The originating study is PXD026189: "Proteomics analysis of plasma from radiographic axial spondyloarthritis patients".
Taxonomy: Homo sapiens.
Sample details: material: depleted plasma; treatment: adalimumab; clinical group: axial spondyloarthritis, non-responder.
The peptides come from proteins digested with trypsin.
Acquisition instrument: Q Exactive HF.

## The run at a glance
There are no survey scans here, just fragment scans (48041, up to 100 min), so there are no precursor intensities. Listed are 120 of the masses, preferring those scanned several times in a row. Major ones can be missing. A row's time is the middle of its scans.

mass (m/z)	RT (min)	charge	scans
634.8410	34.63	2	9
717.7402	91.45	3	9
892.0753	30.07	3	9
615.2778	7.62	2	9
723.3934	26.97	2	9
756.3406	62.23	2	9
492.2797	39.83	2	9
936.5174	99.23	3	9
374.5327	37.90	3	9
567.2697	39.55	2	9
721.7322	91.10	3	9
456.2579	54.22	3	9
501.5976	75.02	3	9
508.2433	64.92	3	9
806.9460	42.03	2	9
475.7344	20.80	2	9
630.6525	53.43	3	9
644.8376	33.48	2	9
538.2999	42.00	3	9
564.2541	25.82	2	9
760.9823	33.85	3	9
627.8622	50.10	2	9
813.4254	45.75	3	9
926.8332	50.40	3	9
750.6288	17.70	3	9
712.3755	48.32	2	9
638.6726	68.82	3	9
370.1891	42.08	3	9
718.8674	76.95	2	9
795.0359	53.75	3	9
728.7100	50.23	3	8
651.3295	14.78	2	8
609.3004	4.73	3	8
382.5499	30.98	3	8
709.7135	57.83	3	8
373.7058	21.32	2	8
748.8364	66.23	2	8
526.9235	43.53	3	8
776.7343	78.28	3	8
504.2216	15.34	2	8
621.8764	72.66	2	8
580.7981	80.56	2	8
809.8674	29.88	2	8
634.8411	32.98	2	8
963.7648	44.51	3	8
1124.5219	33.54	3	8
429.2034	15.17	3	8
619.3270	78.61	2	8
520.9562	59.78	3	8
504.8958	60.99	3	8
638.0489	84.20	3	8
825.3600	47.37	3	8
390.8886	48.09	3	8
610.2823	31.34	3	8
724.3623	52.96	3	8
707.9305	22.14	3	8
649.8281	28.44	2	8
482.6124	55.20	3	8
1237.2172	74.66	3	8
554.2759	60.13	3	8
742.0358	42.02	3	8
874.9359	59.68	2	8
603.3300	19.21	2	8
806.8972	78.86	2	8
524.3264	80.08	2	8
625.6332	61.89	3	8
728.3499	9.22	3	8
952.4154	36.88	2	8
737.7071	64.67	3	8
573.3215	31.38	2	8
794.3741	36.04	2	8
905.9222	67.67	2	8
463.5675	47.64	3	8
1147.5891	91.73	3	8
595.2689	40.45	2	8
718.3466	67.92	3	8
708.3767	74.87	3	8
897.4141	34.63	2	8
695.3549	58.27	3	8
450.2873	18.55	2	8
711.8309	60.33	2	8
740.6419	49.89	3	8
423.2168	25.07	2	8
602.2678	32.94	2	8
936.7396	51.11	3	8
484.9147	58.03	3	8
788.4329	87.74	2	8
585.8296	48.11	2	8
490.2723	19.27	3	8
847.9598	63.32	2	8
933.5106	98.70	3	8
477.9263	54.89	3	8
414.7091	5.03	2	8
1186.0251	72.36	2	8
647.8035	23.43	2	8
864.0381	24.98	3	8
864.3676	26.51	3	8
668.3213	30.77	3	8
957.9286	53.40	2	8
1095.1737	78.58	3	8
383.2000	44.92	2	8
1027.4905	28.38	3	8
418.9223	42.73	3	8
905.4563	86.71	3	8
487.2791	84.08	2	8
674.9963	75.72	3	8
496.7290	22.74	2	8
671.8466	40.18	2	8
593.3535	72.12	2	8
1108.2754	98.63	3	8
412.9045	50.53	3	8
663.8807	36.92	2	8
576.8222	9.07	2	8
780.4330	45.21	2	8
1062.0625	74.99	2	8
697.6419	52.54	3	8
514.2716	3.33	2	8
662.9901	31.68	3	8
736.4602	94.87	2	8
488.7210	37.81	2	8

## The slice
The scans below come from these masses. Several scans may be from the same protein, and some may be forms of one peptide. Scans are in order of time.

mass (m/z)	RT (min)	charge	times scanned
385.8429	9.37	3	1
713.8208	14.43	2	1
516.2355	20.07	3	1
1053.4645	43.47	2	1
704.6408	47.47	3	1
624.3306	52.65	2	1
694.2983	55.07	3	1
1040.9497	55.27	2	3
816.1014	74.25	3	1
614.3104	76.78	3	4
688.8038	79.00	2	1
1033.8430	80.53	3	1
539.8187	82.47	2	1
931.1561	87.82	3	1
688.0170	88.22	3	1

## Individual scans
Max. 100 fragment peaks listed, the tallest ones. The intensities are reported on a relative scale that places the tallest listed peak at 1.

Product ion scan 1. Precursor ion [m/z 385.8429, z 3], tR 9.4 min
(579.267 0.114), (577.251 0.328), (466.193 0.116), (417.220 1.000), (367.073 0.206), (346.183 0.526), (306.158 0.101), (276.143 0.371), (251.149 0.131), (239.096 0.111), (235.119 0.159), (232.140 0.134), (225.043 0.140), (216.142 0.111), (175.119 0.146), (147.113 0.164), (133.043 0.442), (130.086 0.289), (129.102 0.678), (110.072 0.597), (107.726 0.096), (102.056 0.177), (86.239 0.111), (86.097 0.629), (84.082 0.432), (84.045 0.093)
Possible sequences:
#1 APHC(cam)IC(cam)ANGR, high, 99%
Source protein: Alpha-2-macroglobulin (A2M, P01023)
Marked peaks:
417.220 → y4
86.097 → immonium L/I
110.072 → immonium H
346.183 → y3
133.043 → immonium C(cam)
577.251 → y5
235.119 → int. PH
175.119 → y1
232.140 → y2
579.267 → b5
306.158 → b3

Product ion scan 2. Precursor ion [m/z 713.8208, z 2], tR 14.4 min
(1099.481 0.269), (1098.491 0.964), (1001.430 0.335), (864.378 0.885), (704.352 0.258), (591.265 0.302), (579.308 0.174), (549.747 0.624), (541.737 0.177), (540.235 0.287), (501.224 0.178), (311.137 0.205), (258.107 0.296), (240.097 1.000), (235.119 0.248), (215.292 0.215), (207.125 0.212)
Possible sequences:
#1 EQAPHC(cam)IC(cam)ANGR(me), fairly high, 85%
Source protein: Alpha-2-macroglobulin (A2M, P01023)
Marked peaks:
240.097 → b2-H2O
1098.491 → y9
864.378 → y7
549.747 → y9++
1001.430 → y8
591.265 → y5
258.107 → b2
704.352 → y6
235.119 → int. PH
207.125 → int. PH-CO
311.137 → b3-H2O
501.224 → y8++

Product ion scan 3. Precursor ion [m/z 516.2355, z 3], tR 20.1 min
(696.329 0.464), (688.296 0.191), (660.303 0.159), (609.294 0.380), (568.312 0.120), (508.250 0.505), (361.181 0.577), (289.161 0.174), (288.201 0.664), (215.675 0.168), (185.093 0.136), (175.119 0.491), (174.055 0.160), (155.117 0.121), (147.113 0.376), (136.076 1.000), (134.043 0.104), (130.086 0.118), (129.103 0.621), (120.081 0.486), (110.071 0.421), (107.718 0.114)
Possible sequences:
#1 KHYDGSYSTFGER, high, 99%
Source protein: Alpha-2-macroglobulin (A2M, P01023)
Marked peaks:
136.076 → immonium Y
361.181 → y3
508.250 → y4
175.119 → y1
120.081 → immonium F
696.329 → y6
110.071 → immonium H
609.294 → y5
688.296 → b6
660.303 → a6

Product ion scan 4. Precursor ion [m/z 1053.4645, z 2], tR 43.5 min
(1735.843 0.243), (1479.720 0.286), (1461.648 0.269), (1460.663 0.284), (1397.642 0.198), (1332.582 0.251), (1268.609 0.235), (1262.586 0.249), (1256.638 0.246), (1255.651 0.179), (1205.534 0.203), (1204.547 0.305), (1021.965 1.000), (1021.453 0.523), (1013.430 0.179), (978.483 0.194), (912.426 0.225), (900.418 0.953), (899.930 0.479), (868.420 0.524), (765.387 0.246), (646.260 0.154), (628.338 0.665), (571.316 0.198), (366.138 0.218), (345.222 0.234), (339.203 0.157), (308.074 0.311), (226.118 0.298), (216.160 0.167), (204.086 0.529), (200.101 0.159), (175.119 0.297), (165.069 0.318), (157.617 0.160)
Possible sequences:
#1 M(ox)C(cam)PQLQQYEM(ox)HGPEGLR, high, 99%
Source protein: Alpha-2-macroglobulin (A2M, P01023)
Marked peaks:
628.338 → y6
1021.453 → parent-CH4SO++
899.930 → y15++
308.074 → b2
1204.547 → y10
175.119 → y1
1460.663 → y12
1332.582 → y11
765.387 → y7
345.222 → y3
912.426 → y8
571.316 → y5
339.203 → int. PQL
646.260 → b5

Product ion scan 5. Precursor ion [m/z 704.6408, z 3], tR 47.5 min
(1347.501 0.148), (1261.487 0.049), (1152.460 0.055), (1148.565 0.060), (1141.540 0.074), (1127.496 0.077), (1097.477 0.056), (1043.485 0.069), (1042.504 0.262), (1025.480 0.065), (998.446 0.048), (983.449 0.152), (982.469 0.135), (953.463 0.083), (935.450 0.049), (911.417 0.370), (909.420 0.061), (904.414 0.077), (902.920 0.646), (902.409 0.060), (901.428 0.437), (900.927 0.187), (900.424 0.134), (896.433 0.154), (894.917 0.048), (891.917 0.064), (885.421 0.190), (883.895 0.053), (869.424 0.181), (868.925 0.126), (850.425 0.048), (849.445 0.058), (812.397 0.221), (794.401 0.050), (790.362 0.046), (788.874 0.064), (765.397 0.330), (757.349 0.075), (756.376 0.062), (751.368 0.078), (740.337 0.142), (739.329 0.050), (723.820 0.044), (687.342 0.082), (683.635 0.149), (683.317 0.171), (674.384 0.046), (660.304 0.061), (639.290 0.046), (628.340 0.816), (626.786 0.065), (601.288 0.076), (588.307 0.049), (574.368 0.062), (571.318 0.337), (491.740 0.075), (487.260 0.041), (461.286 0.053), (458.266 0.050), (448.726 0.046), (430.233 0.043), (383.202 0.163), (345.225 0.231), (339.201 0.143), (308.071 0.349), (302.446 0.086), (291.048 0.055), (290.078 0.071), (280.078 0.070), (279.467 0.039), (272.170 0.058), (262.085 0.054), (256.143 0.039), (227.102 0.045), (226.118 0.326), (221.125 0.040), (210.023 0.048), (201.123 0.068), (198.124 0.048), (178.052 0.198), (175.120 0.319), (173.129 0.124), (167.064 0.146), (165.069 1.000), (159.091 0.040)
Against scan 4, this peptide measures about 5.99 Da heavier. The peaks in common include that scan's b2, y1, y3, y5, y6 and y7. Shifted by that mass, divided by the ion's charge: that scan's y15++ to 902.920.
Possible sequences:
#1 M(ox)C(cam)PQLQQYEMHGPEGLR plus a sodium ion in place of a proton (+21.982 Da), site not determined, fairly high, 90%
Source protein: Alpha-2-macroglobulin (A2M, P01023)
Marked peaks:
628.340 → y6
902.920 → y15++
308.071 → b2
571.318 → y5
765.397 → y7
175.120 → y1
345.225 → y3
383.202 → y7++
896.433 → y8
1347.501 → b10
339.201 → int. PQL
280.078 → a2
448.726 → y8++
790.362 → y13++

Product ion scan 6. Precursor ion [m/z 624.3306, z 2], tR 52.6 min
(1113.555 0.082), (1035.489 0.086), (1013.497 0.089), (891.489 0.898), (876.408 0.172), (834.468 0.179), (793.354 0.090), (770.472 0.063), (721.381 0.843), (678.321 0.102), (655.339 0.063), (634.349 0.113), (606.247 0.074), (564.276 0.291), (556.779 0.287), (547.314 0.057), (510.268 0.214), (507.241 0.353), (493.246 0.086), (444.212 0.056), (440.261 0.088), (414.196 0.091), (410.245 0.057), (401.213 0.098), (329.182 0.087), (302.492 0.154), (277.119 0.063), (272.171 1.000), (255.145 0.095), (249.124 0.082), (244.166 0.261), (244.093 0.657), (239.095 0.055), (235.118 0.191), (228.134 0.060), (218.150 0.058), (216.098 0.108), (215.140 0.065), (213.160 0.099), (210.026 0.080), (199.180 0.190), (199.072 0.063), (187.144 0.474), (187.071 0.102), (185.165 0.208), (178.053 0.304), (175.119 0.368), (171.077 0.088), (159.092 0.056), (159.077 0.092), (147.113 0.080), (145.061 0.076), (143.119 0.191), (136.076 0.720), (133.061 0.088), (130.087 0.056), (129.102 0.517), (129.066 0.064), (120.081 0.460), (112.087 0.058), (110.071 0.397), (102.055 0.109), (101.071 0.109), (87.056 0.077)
Possible sequences:
#1 DAGLGISSTASLR, high, 99%
Source protein: Alpha-2-macroglobulin (A2M, P01023) (or a close relative)
Marked peaks:
891.489 → y9
721.381 → y7
244.093 → b3
175.119 → y1
834.468 → y8
634.349 → y6
216.098 → a3
187.071 → b2
159.077 → a2
414.196 → b5
228.134 → int. GLG
112.087 → immonium R-NH3
547.314 → y5

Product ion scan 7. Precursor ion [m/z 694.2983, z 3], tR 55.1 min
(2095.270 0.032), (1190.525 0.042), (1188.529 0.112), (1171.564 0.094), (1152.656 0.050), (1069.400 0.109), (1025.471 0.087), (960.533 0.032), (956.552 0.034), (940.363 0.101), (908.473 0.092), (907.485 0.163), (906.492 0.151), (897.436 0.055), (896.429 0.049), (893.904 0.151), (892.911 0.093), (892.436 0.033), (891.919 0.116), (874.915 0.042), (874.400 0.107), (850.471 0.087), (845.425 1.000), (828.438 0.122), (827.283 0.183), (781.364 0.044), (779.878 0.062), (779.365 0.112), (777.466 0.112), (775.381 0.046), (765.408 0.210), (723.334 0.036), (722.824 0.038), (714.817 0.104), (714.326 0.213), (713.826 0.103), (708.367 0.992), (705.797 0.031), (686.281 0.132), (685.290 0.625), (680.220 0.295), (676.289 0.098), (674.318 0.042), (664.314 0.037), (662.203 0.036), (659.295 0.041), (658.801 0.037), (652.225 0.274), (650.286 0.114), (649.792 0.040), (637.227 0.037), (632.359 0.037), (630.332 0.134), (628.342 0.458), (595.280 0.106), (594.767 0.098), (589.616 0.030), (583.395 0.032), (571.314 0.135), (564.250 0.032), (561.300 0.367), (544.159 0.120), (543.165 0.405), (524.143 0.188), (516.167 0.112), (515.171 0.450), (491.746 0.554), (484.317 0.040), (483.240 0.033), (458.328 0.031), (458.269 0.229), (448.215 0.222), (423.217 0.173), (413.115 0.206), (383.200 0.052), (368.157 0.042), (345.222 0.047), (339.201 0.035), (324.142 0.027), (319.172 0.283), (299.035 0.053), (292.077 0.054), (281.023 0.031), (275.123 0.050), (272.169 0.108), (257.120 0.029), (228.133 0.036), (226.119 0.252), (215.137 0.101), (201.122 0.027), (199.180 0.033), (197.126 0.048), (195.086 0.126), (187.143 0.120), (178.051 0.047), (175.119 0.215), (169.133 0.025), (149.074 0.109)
Compared with scan 4, this peptide measures about 25.04 Da lighter. Shared peaks include scan 4's y1, y3, y5 and y6.
Possible sequences:
#1 M(ox)C(triox)PQLQQYEMHGPEGLR, fairly high, 90%
Source protein: Alpha-2-macroglobulin (A2M, P01023)
Marked peaks:
628.342 → y6
175.119 → y1
714.326 → y12-NH3++
765.408 → y7
524.143 → b4
571.314 → y5
891.919 → y15++
650.286 → y11-NH3++
779.365 → y13++
1188.529 → y10
713.826 → y12-H2O++
594.767 → y10++
1025.471 → y9
897.436 → y8 M+1
299.035 → b2
383.200 → y7++
896.429 → y8
345.222 → y3
649.792 → y11-H2O++
722.824 → y12++
637.227 → b5
658.801 → y11++
281.023 → b2-H2O

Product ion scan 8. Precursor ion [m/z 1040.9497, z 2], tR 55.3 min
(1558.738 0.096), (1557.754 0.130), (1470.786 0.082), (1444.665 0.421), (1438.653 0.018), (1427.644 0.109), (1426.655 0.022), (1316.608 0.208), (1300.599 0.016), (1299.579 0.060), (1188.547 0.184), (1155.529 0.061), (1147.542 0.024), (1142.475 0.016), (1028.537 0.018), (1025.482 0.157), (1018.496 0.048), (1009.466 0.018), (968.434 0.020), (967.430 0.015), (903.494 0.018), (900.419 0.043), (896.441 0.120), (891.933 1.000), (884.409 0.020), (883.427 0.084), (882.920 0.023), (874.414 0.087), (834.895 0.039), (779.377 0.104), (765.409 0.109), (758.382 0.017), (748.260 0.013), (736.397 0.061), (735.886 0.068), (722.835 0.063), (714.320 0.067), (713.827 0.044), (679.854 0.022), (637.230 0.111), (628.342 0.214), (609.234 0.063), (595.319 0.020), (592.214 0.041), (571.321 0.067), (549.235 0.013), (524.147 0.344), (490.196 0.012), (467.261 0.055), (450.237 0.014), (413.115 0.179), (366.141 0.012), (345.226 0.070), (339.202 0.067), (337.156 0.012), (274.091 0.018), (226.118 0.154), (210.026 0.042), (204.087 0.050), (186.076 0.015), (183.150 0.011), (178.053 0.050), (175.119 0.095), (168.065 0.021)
Same neutral mass as scan 7, in a different charge state and at about the same time. The peaks in common include scan 7's y5, y6, y8, y9, y10, y12++, y13++ and y15++.
Possible sequences:
#1 M(ox)C(triox)PQLQQYEMHGPEGLR, fairly high, 90%
Source protein: Alpha-2-macroglobulin (A2M, P01023)
Marked peaks:
891.933 → y15++
1444.665 → y12
524.147 → b4
628.342 → y6
1316.608 → y11
1188.547 → y10
1025.482 → y9
226.118 → int. PQ
1557.754 → y13
896.441 → y8
637.230 → b5
1427.644 → y12-NH3
779.377 → y13++
175.119 → y1
883.427 → y15-NH3++
345.226 → y3
339.202 → int. PQL
571.321 → y5
714.320 → y12-NH3++
722.835 → y12++
609.234 → a5
1299.579 → y11-NH3
467.261 → int. PQLQ
713.827 → y12-H2O++
834.895 → y14-NH3++
1426.655 → y12-H2O
595.319 → int. PQLQQ
758.382 → int. PQLQQY
967.430 → y16++
748.260 → b6-NH3
490.196 → int. C(triox)PQL

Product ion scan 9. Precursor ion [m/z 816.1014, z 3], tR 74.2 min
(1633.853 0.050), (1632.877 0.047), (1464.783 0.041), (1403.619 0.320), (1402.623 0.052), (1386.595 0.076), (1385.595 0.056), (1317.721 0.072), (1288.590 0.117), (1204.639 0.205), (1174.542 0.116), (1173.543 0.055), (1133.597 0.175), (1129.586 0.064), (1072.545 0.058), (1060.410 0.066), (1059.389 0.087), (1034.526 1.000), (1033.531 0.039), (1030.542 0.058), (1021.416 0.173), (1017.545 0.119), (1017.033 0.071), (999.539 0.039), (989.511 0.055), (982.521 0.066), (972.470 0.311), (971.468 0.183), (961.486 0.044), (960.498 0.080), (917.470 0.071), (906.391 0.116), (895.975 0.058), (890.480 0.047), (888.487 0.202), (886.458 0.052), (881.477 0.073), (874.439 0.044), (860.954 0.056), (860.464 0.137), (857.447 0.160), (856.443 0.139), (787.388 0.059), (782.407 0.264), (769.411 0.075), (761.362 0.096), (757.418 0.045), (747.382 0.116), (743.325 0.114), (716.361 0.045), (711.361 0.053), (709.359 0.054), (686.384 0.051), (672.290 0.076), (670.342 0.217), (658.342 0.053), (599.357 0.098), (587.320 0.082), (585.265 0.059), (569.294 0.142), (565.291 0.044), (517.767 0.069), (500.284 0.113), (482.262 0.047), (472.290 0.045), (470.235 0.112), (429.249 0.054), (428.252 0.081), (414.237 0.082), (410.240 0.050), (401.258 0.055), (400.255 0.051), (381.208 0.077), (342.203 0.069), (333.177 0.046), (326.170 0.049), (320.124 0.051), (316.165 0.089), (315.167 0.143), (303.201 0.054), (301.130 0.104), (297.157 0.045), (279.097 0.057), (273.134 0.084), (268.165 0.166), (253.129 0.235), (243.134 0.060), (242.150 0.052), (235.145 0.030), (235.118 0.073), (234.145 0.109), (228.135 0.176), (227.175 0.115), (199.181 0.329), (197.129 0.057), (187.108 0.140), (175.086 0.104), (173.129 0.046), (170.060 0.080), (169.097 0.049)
Possible sequences:
#1 VSVQLEASPAFLAVPVEKEQAPH, high, 99%
Source protein: Alpha-2-macroglobulin (A2M, P01023)
Marked peaks:
1034.526 → y9
253.129 → y2
1204.639 → y11
1133.597 → y10
268.165 → b3-H2O
315.167 → int. SVQ
187.108 → b2
860.464 → y16++
500.284 → int. PAFLA
599.357 → int. PAFLAV
316.165 → int. PAF
414.237 → b4
428.252 → int. SVQL
960.498 → y18++
235.118 → y2-H2O
1317.721 → y12
1017.033 → y19++
517.767 → y9++
982.521 → b10
1129.586 → b11
1072.545 → y20-NH3++
895.975 → y17++
709.359 → y6
429.249 → int. PAFL
326.170 → int. PVE
169.097 → b2-H2O
1632.877 → y15
297.157 → int. QAP
1464.783 → y13

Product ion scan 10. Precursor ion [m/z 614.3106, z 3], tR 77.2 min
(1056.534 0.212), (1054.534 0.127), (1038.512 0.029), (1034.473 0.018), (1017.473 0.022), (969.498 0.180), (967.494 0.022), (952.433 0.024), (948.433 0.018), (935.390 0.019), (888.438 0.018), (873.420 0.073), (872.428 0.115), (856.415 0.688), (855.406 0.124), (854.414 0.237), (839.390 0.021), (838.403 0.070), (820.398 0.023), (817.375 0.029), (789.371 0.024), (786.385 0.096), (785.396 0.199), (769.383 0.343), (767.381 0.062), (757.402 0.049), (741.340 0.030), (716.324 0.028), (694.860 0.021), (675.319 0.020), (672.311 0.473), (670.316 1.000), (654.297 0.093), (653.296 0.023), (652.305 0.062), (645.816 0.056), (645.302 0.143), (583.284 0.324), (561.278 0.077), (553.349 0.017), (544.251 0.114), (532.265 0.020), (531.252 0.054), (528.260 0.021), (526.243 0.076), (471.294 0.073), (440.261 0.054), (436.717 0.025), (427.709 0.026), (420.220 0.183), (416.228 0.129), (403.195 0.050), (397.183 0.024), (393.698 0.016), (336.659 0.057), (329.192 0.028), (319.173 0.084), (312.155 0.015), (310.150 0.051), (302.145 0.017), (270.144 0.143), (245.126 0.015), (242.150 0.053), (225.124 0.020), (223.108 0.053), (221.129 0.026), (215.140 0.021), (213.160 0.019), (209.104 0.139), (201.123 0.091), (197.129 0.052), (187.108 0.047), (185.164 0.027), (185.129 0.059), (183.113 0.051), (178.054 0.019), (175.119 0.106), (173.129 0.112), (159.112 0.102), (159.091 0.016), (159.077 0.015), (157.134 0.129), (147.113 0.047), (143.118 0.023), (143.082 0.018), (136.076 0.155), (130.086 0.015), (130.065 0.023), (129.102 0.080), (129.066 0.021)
Possible sequences:
#1 AHTSFQISLSVSYTGSR, high, 98%
Source protein: Alpha-2-macroglobulin (A2M, P01023)
Marked peaks:
670.316 → y6
856.415 → y8
672.311 → b6
769.383 → y7
583.284 → y5
854.414 → b8-H2O
1056.534 → y10
785.396 → b7
420.220 → y4
969.498 → y9
136.076 → immonium Y
209.104 → b2
1054.534 → b10-H2O
855.406 → b8-NH3
872.428 → b8
544.251 → b5
173.129 → int. IS-CO
175.119 → y1
159.112 → int. SV-CO
654.297 → b6-H2O
201.123 → int. IS
319.173 → y3
526.243 → b5-H2O
838.403 → y8-H2O
652.305 → y6-H2O
767.381 → b7-H2O
336.659 → b6++
242.150 → int. QI
310.150 → b3
183.113 → int. IS-H2O
403.195 → y4-NH3
757.402 → a7
187.108 → int. SV
1038.512 → y10-H2O
427.709 → b8-H2O++
436.717 → b8++
397.183 → b4
967.494 → b9-H2O
528.260 → b10-NH3++
839.390 → y8-NH3
302.145 → y3-NH3
245.126 → y2-NH3
159.077 → int. TG

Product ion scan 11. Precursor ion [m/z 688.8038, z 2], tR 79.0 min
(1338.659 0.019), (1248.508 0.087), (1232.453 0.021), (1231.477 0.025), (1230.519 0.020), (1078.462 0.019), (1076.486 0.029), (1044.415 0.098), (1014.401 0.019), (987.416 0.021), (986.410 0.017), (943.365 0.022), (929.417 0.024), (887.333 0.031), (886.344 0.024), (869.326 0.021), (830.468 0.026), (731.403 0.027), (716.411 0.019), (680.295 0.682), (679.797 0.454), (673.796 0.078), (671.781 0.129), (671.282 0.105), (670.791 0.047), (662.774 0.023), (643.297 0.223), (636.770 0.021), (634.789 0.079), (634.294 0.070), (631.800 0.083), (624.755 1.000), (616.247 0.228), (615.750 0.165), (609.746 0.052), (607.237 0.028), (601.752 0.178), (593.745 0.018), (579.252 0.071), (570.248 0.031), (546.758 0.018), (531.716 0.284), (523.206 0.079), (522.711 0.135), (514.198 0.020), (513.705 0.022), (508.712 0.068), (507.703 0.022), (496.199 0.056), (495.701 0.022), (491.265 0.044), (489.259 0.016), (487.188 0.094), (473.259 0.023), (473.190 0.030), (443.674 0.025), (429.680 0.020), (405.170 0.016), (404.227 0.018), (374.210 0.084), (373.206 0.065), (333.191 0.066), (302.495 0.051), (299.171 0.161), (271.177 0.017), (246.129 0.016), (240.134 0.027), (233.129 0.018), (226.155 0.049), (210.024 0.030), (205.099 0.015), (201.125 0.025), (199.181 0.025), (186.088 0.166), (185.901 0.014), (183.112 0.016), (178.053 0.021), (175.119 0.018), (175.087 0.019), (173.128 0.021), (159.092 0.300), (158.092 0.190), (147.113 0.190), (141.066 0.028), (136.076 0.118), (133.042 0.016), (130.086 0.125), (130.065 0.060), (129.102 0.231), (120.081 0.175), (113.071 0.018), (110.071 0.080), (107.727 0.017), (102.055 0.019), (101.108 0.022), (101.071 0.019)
Possible sequences:
#1 NALFC(cam)LESAWK, carrying a potassium ion in place of a proton (+37.956 Da) at an undetermined site, fairly high, 90%
Source protein: Alpha-2-macroglobulin (A2M, P01023)
Marked peaks:
680.295 → parent-NH3++
679.797 → parent-H2O++
159.092 → immonium W
129.102 → y1-H2O
147.113 → y1
158.092 → a2
120.081 → immonium F
186.088 → b2
299.171 → b3
130.086 → y1-NH3
1044.415 → b9
333.191 → y2
491.265 → y4
886.344 → b7
473.259 → y4-H2O
101.108 → immonium K
869.326 → b7-NH3
1230.519 → b10
1078.462 → y8
404.227 → y3
271.177 → a3
133.042 → immonium C(cam)

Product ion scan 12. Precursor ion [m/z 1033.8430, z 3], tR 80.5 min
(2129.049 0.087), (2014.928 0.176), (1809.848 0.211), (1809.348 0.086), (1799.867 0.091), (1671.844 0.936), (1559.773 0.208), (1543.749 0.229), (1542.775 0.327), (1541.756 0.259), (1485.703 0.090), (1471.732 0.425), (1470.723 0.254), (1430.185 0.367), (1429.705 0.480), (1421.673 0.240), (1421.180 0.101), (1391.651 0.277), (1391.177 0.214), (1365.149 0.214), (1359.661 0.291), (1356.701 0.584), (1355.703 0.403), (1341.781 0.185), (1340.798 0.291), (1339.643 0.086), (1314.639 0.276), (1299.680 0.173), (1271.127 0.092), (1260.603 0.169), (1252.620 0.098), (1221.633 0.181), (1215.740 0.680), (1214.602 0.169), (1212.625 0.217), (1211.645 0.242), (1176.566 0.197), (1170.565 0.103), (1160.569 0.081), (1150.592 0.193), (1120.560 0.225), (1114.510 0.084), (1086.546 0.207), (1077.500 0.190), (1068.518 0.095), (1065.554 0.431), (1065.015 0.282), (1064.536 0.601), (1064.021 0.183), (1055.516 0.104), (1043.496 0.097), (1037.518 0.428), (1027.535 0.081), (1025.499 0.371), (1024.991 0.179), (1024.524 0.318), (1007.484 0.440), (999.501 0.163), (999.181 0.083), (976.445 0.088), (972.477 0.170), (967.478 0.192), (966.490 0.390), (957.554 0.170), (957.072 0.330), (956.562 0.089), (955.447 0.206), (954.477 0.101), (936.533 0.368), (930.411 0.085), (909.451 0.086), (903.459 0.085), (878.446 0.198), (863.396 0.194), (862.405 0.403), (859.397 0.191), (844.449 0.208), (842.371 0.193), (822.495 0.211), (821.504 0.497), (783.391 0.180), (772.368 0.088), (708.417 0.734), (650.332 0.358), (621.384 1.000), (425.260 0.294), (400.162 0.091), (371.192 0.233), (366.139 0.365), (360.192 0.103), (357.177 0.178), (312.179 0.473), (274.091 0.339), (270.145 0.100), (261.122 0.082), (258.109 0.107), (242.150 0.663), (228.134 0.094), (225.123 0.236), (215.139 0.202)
Possible sequences:
#1 LQETSNWLLSQQQADGSFQ(deam)DLSPVIHR isolated at M+1, low, 40%
#2 LQETSNWLLSQQQ(deam)ADGSFQ(deam)DLSPVIHR, very low, 20%
#3 LQETSNWLLSQQ(deam)QADGSFQ(deam)DLSPVIHR, very low, 15%
Source protein: Complement C4-B (C4B, P0C0L5), if the peptide is right
Marked peaks, taking the likeliest candidate:
621.384 → y5
708.417 → y6
242.150 → b2
1356.701 → y12
821.504 → y7
312.179 → y2
1007.484 → y18++
1065.554 → y9
1471.732 → y13
936.533 → y8
650.332 → y11++
1542.775 → y14
425.260 → y3
225.123 → b2-NH3
371.192 → b3
1120.560 → y20++
1212.625 → y10
955.447 → b8-NH3
842.371 → b7-NH3
859.397 → b7
1064.021 → y19++
1299.680 → y11
972.477 → b8
1055.516 → y19-NH3++
954.477 → b8-H2O
1068.518 → b9-NH3
1799.867 → b16
1339.643 → y12-NH3

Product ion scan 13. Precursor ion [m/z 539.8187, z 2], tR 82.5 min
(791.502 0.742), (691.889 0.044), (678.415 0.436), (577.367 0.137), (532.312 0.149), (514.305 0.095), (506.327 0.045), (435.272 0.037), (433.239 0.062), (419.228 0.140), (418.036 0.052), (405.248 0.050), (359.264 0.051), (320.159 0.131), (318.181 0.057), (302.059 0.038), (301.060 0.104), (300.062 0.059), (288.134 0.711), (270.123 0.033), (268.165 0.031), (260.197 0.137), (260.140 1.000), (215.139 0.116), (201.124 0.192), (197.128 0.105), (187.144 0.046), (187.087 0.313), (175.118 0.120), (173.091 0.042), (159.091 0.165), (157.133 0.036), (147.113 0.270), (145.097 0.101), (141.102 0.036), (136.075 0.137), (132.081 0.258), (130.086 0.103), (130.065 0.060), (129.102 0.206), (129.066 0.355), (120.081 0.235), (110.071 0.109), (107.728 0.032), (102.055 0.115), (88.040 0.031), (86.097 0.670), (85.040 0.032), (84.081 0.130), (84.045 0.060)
Possible sequences:
#1 TWLTAFVLK, high, 99%
Source protein: Alpha-2-macroglobulin (A2M, P01023) (or a close relative)
Marked peaks:
260.140 → a2
791.502 → y7
288.134 → b2
86.097 → immonium L/I
678.415 → y6
147.113 → y1
120.081 → immonium F
129.102 → y1-H2O
159.091 → immonium W
419.228 → int. TAFV
577.367 → y5
260.197 → y2
320.159 → int. TAF
84.081 → immonium K-NH3
215.139 → int. LT
197.128 → int. LT-H2O
130.086 → y1-NH3
145.097 → int. TA-CO
318.181 → int. AFV
359.264 → y3
187.144 → int. LT-CO
506.327 → y4
173.091 → int. TA
270.123 → b2-H2O

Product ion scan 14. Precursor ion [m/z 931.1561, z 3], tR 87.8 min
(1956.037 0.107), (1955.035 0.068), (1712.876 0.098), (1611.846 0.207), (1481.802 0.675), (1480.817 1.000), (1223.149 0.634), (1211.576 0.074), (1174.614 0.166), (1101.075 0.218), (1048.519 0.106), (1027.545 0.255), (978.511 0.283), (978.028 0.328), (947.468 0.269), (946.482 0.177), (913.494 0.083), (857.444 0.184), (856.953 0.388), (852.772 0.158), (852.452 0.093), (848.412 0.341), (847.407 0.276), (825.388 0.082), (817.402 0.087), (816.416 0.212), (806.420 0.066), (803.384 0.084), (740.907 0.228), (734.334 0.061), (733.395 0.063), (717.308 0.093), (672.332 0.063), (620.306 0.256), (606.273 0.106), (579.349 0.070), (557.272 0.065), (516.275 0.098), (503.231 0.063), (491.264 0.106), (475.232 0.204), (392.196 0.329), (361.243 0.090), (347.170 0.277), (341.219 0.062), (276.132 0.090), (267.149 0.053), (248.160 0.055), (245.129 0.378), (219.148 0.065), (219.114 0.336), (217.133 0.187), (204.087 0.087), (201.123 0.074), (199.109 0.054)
Possible sequences:
#1 AFQPFFVELTMPYSVIRGEAFTLK, high, 99%
Source protein: Alpha-2-macroglobulin (A2M, P01023)
Marked peaks:
1480.817 → y13
1223.149 → y21++
856.953 → y15++
245.129 → int. PF
219.114 → b2
392.196 → int. PFF
978.028 → y17++
347.170 → b3
620.306 → int. PFFVE
1027.545 → y18++
740.907 → y13++
1101.075 → y19++
1611.846 → y14
217.133 → int. PF-CO
1174.614 → y20++
1956.037 → y17 M+1
491.264 → int. PFFV
1712.876 → y15
361.243 → y3
276.132 → int. FQ
913.494 → y16++
579.349 → y5
1955.035 → y17
806.420 → y14++

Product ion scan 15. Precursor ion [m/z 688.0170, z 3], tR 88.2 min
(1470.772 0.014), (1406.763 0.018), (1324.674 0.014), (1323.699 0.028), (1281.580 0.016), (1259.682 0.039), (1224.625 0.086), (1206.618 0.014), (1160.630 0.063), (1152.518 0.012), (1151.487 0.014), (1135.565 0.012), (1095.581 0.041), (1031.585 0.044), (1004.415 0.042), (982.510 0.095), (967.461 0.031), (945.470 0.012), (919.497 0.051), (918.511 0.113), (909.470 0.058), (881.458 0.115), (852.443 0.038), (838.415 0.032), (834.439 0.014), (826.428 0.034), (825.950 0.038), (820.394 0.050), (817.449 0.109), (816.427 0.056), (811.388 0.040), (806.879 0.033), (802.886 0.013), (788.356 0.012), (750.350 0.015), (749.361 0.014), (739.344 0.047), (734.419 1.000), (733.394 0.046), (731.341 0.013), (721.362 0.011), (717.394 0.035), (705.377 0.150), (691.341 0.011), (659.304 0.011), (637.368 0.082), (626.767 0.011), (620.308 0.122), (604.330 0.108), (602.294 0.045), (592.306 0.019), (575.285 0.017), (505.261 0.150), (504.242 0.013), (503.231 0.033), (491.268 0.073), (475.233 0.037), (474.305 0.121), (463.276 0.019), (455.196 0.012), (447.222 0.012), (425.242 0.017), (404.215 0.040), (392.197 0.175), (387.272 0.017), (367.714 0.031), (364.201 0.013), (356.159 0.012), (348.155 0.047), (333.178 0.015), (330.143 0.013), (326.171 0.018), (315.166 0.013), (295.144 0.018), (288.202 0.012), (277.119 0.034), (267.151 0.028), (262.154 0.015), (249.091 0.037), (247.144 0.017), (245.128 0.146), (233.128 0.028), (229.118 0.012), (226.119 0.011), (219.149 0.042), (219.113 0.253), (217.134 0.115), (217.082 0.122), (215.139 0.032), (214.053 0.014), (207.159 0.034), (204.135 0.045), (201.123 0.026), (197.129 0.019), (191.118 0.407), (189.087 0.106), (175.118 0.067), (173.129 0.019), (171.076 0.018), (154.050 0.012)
Possible sequences:
#1 AFQ(deam)PFFVELTM(ox)PYSVIR, high, 99%
Source protein: Alpha-2-macroglobulin (A2M, P01023) (or a close relative)
Marked peaks:
734.419 → y6
191.118 → a2
219.113 → b2
392.197 → int. PFF
245.128 → int. PF
620.308 → int. PFFVE
474.305 → y4
881.458 → y7
217.134 → int. PF-CO
918.511 → y8-CH4SO
982.510 → y8
1224.625 → y10
637.368 → y5
491.268 → int. PFFV
175.118 → y1
1160.630 → y10-CH4SO
820.394 → b7-H2O
739.344 → b6
348.155 → b3
733.394 → int. PFFVEL
1031.585 → y9-CH4SO
219.149 → int. FV-CO
1095.581 → y9
249.091 → int. TM(ox)
717.394 → y6-NH3
277.119 → int. FQ(deam)
215.139 → int. LT
838.415 → b7
367.714 → y6++
967.461 → b8
1323.699 → y11
267.151 → int. FF-CO
201.123 → int. VE-CO
197.129 → int. LT-H2O
295.144 → int. FF
1406.763 → y12-CH4SO
247.144 → int. FV
387.272 → y3
1206.618 → y10-H2O
1470.772 → y12
330.143 → b3-H2O
229.118 → int. VE
447.222 → int. PYSV
288.202 → y2

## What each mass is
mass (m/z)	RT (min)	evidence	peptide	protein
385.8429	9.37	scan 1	APHC(cam)IC(cam)ANGR	A2M
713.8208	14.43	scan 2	EQAPHC(cam)IC(cam)ANGR(me)	A2M
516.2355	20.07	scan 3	KHYDGSYSTFGER	A2M
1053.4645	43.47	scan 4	M(ox)C(cam)PQLQQYEM(ox)HGPEGLR	A2M
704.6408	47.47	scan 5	M(ox)C(cam)PQLQQYEMHGPEGLR plus a sodium ion in place of a proton (+21.982 Da), site not determined	A2M
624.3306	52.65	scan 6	DAGLGISSTASLR	A2M (or a close relative)
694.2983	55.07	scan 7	M(ox)C(triox)PQLQQYEMHGPEGLR	A2M
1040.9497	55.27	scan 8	M(ox)C(triox)PQLQQYEMHGPEGLR	A2M
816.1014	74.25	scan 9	VSVQLEASPAFLAVPVEKEQAPH	A2M
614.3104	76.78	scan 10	AHTSFQISLSVSYTGSR	A2M
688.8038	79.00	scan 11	NALFC(cam)LESAWK + a potassium ion in place of a proton (+37.956 Da) (site open)	A2M
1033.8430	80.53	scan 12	LQETSNWLLSQQQADGSFQ(deam)DLSPVIHR isolated at M+1 (only a guess)	C4B, if the peptide is right
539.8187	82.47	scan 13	TWLTAFVLK	A2M (or a close relative)
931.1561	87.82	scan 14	AFQPFFVELTMPYSVIRGEAFTLK	A2M
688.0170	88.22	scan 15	AFQ(deam)PFFVELTM(ox)PYSVIR	A2M (or a close relative)

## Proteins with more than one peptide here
- Scans 1, 2, 3, 4, 5, 6, 7, 8, 9, 10, 11, 13, 14 and 15: 11 peptides of Alpha-2-macroglobulin (A2M, P01023). These scans cover residues 688-704, 775-811, 824-853, 1019-1031, 1039-1047, 1123-1133 and 1357-1373 of its 1474 residues. 3 of the peptides could also come from a close relative.